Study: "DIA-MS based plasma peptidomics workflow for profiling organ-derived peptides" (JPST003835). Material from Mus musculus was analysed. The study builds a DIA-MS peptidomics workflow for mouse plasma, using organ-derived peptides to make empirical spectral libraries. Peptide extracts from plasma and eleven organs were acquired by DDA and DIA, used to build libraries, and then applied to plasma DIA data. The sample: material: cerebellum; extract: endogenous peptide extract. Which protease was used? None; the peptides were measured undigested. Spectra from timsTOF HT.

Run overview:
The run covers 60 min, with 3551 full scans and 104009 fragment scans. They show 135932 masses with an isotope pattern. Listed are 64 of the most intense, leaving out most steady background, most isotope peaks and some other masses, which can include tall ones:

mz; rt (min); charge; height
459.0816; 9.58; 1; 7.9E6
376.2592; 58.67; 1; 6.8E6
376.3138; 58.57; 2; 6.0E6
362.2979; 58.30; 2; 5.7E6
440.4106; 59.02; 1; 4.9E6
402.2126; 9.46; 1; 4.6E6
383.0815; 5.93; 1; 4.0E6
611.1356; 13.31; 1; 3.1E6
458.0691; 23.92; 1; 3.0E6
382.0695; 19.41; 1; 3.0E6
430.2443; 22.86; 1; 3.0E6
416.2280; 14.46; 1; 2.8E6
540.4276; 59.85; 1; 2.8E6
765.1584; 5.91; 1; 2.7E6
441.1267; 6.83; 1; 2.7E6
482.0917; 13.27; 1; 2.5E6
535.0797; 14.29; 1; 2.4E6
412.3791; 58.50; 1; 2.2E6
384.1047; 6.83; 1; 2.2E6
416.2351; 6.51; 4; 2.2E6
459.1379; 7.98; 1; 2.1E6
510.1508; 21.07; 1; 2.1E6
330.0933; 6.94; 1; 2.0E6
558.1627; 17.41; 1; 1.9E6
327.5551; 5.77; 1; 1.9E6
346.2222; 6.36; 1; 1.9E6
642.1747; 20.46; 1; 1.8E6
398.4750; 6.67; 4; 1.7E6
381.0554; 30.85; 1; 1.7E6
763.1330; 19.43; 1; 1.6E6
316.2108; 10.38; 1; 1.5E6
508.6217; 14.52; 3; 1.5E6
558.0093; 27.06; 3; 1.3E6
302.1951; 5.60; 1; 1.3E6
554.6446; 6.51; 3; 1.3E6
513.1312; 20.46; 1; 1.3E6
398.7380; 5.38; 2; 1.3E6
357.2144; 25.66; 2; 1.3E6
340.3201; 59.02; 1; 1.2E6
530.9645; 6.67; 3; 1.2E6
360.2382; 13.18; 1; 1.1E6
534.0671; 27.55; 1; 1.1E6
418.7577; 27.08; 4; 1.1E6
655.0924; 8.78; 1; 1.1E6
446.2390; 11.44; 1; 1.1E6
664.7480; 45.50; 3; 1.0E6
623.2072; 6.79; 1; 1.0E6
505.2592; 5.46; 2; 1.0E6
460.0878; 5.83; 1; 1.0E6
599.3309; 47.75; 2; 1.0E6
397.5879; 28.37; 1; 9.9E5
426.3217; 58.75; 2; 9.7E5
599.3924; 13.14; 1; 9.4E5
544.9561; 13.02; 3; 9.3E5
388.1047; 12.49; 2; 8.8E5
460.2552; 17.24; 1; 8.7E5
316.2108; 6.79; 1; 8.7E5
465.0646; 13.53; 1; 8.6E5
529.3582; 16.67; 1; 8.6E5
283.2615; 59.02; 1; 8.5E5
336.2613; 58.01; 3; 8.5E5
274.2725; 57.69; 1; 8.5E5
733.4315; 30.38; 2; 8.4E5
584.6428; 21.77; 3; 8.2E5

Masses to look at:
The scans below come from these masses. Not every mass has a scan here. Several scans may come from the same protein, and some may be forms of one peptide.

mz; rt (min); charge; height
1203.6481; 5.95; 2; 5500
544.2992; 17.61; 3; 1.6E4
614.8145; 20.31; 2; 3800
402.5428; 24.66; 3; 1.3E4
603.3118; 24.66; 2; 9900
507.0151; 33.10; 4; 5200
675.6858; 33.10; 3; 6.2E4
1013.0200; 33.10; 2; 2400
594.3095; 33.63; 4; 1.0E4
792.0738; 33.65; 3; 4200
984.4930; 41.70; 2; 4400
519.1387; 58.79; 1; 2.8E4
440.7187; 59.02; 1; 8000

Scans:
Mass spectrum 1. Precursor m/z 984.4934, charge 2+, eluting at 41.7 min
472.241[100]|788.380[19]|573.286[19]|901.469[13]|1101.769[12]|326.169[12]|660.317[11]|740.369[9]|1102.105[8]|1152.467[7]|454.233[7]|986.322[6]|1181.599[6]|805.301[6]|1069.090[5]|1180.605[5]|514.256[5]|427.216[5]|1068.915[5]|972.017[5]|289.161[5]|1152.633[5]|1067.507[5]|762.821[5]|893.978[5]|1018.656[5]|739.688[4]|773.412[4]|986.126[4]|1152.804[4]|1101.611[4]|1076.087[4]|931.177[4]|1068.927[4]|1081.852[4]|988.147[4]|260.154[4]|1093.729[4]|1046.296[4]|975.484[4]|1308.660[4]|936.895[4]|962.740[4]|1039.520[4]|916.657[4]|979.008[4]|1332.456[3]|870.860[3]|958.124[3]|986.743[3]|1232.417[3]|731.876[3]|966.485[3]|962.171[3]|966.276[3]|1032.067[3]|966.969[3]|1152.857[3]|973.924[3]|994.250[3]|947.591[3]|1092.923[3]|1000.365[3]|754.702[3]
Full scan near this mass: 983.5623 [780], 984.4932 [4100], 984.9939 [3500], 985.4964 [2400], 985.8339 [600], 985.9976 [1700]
Assigned peaks: PDL internal 326.169 | TPDL internal 427.216 | y4-H2O 454.233 | y4 472.241 | y5 573.286 | y6 660.317 | b14-NH3 2+ 740.369 | b7 773.412 | y8 788.380 | y9 901.469 | precursor-H2O 2+ 975.484 | a9 1039.520 | b9 1067.507 | b10 1180.605 | b10 isotope 1181.599 | b12 1308.660
Sequence: STLSDLRMYLGASTPDLQ (very likely, 90%)

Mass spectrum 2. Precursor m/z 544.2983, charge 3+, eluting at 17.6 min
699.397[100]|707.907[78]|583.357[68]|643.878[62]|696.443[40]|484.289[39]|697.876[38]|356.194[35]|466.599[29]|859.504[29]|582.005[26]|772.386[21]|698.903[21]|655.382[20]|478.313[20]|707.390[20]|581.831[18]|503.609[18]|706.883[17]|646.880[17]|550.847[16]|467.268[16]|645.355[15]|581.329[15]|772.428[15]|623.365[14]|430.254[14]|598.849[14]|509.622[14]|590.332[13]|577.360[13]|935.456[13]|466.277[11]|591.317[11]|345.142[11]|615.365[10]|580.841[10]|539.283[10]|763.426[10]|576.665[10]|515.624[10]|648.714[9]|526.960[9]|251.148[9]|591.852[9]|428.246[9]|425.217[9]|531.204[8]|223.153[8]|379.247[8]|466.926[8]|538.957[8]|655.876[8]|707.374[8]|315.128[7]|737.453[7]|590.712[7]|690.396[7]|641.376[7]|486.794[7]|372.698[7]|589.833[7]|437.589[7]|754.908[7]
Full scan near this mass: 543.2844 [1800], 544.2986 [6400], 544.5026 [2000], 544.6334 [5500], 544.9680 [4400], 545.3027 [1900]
Assigned peaks: EQG internal 315.128 | b3 345.142 | y3 356.194 | KHL internal 379.247 | y7 2+ 430.254 | y4-H2O 466.277 | y4-NH3 467.268 | LVKH internal 478.313 | y4 484.289 | y8 2+ 486.794 | b5 531.204 | y9 2+ 550.847 | y5 583.357 | y10 2+ 615.365 | y11 2+ 643.878 | y6 696.443 | b12-H2O 2+ 697.876 | y12-H2O 2+ 698.903 | y12-NH3 2+ 699.397 | b12 2+ 706.883 | b12 2+ isotope 707.390 | y12 2+ 707.907 | b13-NH3 2+ 754.908 | b13 2+ 763.426 | b7 772.386 | y13 2+ 772.428 | y7 859.504 | b8 935.456
Sequence: SEQGEKLYLVKHLS (near certain, 99%)

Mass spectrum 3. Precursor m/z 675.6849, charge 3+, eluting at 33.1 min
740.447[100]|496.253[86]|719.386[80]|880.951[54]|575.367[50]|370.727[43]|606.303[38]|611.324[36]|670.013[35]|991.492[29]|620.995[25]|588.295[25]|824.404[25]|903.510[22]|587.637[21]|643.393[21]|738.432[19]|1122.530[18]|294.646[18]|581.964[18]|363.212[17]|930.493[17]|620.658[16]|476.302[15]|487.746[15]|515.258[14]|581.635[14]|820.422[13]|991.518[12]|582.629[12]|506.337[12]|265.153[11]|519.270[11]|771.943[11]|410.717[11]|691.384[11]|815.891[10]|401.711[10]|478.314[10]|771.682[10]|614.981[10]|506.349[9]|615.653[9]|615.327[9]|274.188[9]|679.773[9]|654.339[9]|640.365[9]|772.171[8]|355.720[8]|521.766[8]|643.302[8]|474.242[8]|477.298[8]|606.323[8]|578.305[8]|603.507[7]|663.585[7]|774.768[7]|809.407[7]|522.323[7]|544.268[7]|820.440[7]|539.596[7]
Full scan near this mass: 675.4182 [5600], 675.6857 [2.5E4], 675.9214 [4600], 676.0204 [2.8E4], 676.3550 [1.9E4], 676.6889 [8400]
Assigned peaks: y2 265.153 | b5-H2O 2+ 294.646 | PHK internal 363.212 | y6 2+ 370.727 | b7-H2O 2+ 401.711 | b7 2+ 410.717 | PHKL internal 476.302 | HKLV internal 478.314 | b9-NH3 2+ 487.746 | b9 2+ 496.253 | y4 506.337 | b4 519.270 | PHKLV internal 575.367 | a5 578.305 | b5-H2O 588.295 | b5 606.303 | b11 2+ 643.302 | y5 643.393 | precursor-NH3 3+ 670.013 | b6 719.386 | y6 740.447 | b14-NH3 2+ 815.891 | b7 820.422 | b14 2+ 824.404 | b15 2+ 880.951 | y7 903.510 | b16 2+ 930.493 | b9 991.492 | b10 1122.530
Sequence: RSQFSLTNGMYPHKLVF (near certain, 99%)

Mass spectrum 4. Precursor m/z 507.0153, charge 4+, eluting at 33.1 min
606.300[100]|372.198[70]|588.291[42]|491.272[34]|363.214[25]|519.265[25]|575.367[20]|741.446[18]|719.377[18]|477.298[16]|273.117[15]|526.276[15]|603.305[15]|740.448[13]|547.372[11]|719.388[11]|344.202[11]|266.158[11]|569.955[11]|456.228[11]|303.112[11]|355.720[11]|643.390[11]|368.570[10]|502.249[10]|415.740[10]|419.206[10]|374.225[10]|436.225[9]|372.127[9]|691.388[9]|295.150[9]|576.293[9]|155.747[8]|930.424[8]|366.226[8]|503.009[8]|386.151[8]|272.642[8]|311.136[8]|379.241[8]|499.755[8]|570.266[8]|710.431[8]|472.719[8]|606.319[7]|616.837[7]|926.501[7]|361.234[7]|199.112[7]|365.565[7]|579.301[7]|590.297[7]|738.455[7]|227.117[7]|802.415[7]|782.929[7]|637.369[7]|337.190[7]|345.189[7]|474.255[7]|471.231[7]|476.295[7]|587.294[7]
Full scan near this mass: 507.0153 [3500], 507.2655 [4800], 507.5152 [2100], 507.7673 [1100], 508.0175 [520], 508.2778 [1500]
The same neutral mass as scan 3, in a different charge state and at about the same time. The peaks in common include that scan's b4, b5, b6, y5 and y6.
Assigned peaks: b2-NH3 227.117 | TNG internal 273.117 | NGM internal 303.112 | a3 344.202 | PHK internal 363.214 | b3 372.198 | y11 3+ 436.225 | PHKL internal 476.295 | a4 491.272 | b4-NH3 502.249 | b4 519.265 | YPHK internal 526.276 | PHKLV internal 575.367 | b5-H2O 588.291 | y10 2+ 603.305 | b5 606.300 | y5 643.390 | a6 691.388 | b6 719.388 | y6 740.448 | b7-H2O 802.415
Sequence: RSQFSLTNGMYPHKLVF (very likely, 90%)

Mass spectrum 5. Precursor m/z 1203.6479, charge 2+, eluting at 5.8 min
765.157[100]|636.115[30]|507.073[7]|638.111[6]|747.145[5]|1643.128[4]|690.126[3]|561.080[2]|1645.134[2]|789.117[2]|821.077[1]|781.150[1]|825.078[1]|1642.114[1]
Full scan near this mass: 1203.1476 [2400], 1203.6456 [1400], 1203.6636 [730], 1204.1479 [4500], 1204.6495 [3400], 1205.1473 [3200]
Assigned peaks: none
Sequence: not identified

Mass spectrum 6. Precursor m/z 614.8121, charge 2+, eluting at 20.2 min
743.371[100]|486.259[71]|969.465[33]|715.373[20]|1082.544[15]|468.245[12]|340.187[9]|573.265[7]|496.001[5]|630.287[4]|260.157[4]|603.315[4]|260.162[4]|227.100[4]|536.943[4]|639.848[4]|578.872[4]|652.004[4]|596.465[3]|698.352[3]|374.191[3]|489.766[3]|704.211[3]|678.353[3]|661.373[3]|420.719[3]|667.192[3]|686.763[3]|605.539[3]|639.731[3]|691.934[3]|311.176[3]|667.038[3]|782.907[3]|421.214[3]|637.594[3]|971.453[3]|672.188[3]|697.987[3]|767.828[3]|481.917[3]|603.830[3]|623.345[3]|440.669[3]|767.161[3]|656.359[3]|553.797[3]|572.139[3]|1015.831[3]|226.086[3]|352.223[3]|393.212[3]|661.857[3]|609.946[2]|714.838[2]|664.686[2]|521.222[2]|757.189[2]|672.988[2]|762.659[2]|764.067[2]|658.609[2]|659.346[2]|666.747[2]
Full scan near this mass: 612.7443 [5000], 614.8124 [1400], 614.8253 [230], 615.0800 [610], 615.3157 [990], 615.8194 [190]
Assigned peaks: y2 260.162 | IPE internal 340.187 | b8 2+ 420.719 | y4-H2O 468.245 | y4 486.259 | b5 573.265 | b6 630.287 | y6 656.359 | a7 715.373 | b7 743.371 | b9 969.465 | b10 1082.544
Sequence: SERAEGIPELQ (near certain, 99%)

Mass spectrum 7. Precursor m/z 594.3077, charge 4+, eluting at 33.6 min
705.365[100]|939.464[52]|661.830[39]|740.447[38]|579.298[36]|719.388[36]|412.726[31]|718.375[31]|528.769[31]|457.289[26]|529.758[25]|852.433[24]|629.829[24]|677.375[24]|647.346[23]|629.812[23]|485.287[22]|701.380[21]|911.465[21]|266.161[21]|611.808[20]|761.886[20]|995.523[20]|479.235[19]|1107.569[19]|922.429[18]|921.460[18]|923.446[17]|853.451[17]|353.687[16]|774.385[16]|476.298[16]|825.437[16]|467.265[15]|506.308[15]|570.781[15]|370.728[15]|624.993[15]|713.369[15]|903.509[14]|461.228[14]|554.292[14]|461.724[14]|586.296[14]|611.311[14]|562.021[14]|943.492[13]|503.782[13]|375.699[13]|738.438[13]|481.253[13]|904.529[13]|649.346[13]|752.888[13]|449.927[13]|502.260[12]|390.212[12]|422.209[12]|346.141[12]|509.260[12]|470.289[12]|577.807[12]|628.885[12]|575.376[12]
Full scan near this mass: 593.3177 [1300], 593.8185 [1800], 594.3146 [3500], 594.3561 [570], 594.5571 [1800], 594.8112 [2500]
Compared with scan 3, this peptide measures about 349.17 Da heavier. Recurring here: that scan's y6, y6 2+ and y7.
Assigned peaks: y6 2+ 370.728 | b8-H2O 2+ 461.228 | b8-NH3 2+ 461.724 | PHKL internal 476.298 | LRSQ internal 485.287 | y9 2+ 554.292 | y10 2+ 611.311 | y10 2+ isotope 611.808 | y11-CH4SO 2+ 629.829 | y11 2+ 661.830 | a6 677.375 | b6 705.365 | y12 2+ 718.375 | y6 740.447 | y13-H2O 2+ 752.888 | y13 2+ 761.886 | b7 852.433 | y7 903.509 | b8-H2O 921.460 | b8-NH3 922.429 | b8 939.464 | y9 1107.569
Sequence: GYLRSQFSLTNGM(+15.99)YPHKLVF (very likely, 90%)

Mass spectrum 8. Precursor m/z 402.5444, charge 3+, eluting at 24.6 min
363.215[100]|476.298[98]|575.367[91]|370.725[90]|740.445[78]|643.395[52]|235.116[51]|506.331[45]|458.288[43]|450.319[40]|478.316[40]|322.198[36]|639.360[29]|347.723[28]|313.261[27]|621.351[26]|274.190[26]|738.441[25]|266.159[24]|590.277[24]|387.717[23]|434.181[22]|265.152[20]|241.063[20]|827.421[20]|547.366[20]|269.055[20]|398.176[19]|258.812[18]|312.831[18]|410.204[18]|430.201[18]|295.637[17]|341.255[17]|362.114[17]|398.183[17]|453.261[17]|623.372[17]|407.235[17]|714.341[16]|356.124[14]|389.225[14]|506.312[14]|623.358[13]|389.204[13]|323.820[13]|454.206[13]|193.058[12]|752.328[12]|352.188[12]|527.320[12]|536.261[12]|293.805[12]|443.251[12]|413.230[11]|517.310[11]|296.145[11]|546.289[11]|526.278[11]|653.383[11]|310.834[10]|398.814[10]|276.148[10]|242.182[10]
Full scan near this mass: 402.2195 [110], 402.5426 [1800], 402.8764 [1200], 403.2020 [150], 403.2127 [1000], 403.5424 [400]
Compared with scan 3, the neutral mass is about 819.42 Da lighter. Shared peaks include that scan's y2, y4, y5, y6 and y6 2+.
Assigned peaks: y2 265.152 | y5 2+ 322.198 | KLV internal 341.255 | PHK internal 363.215 | y6 2+ 370.725 | YPH internal 398.183 | PHKL internal 476.298 | y4 506.331 | YPHK internal 526.278 | y9 2+ 546.289 | PHKLV internal 575.367 | y5 643.395 | y6 740.445
Sequence: NGMYPHKLVF (near certain, 99%)

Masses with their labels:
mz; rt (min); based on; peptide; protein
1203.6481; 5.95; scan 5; unknown; -
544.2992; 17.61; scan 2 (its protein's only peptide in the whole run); SEQGEKLYLVKHLS; Nck1 (rests on one peptide)
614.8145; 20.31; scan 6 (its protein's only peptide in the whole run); SERAEGIPELQ; Gprin1 (rests on one peptide)
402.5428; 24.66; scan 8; NGMYPHKLVF; Rpl6
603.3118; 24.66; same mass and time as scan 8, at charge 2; NGMYPHKLVF; Rpl6
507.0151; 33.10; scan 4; RSQFSLTNGMYPHKLVF; Rpl6
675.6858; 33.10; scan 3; RSQFSLTNGMYPHKLVF; Rpl6
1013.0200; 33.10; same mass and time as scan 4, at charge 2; RSQFSLTNGMYPHKLVF; Rpl6
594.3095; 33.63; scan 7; GYLRSQFSLTNGM(+15.99)YPHKLVF; Rpl6
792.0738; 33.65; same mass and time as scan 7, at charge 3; GYLRSQFSLTNGM(+15.99)YPHKLVF; Rpl6
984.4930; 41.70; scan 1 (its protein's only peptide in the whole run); STLSDLRMYLGASTPDLQ; Srxn1 (rests on one peptide)
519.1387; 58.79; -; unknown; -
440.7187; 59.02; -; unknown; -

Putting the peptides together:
- Scans 3, 4, 7 and 8: 3 peptides of Large ribosomal subunit protein eL6 (Rpl6, P47911). These scans cover residues 277-296 of its 296 residues.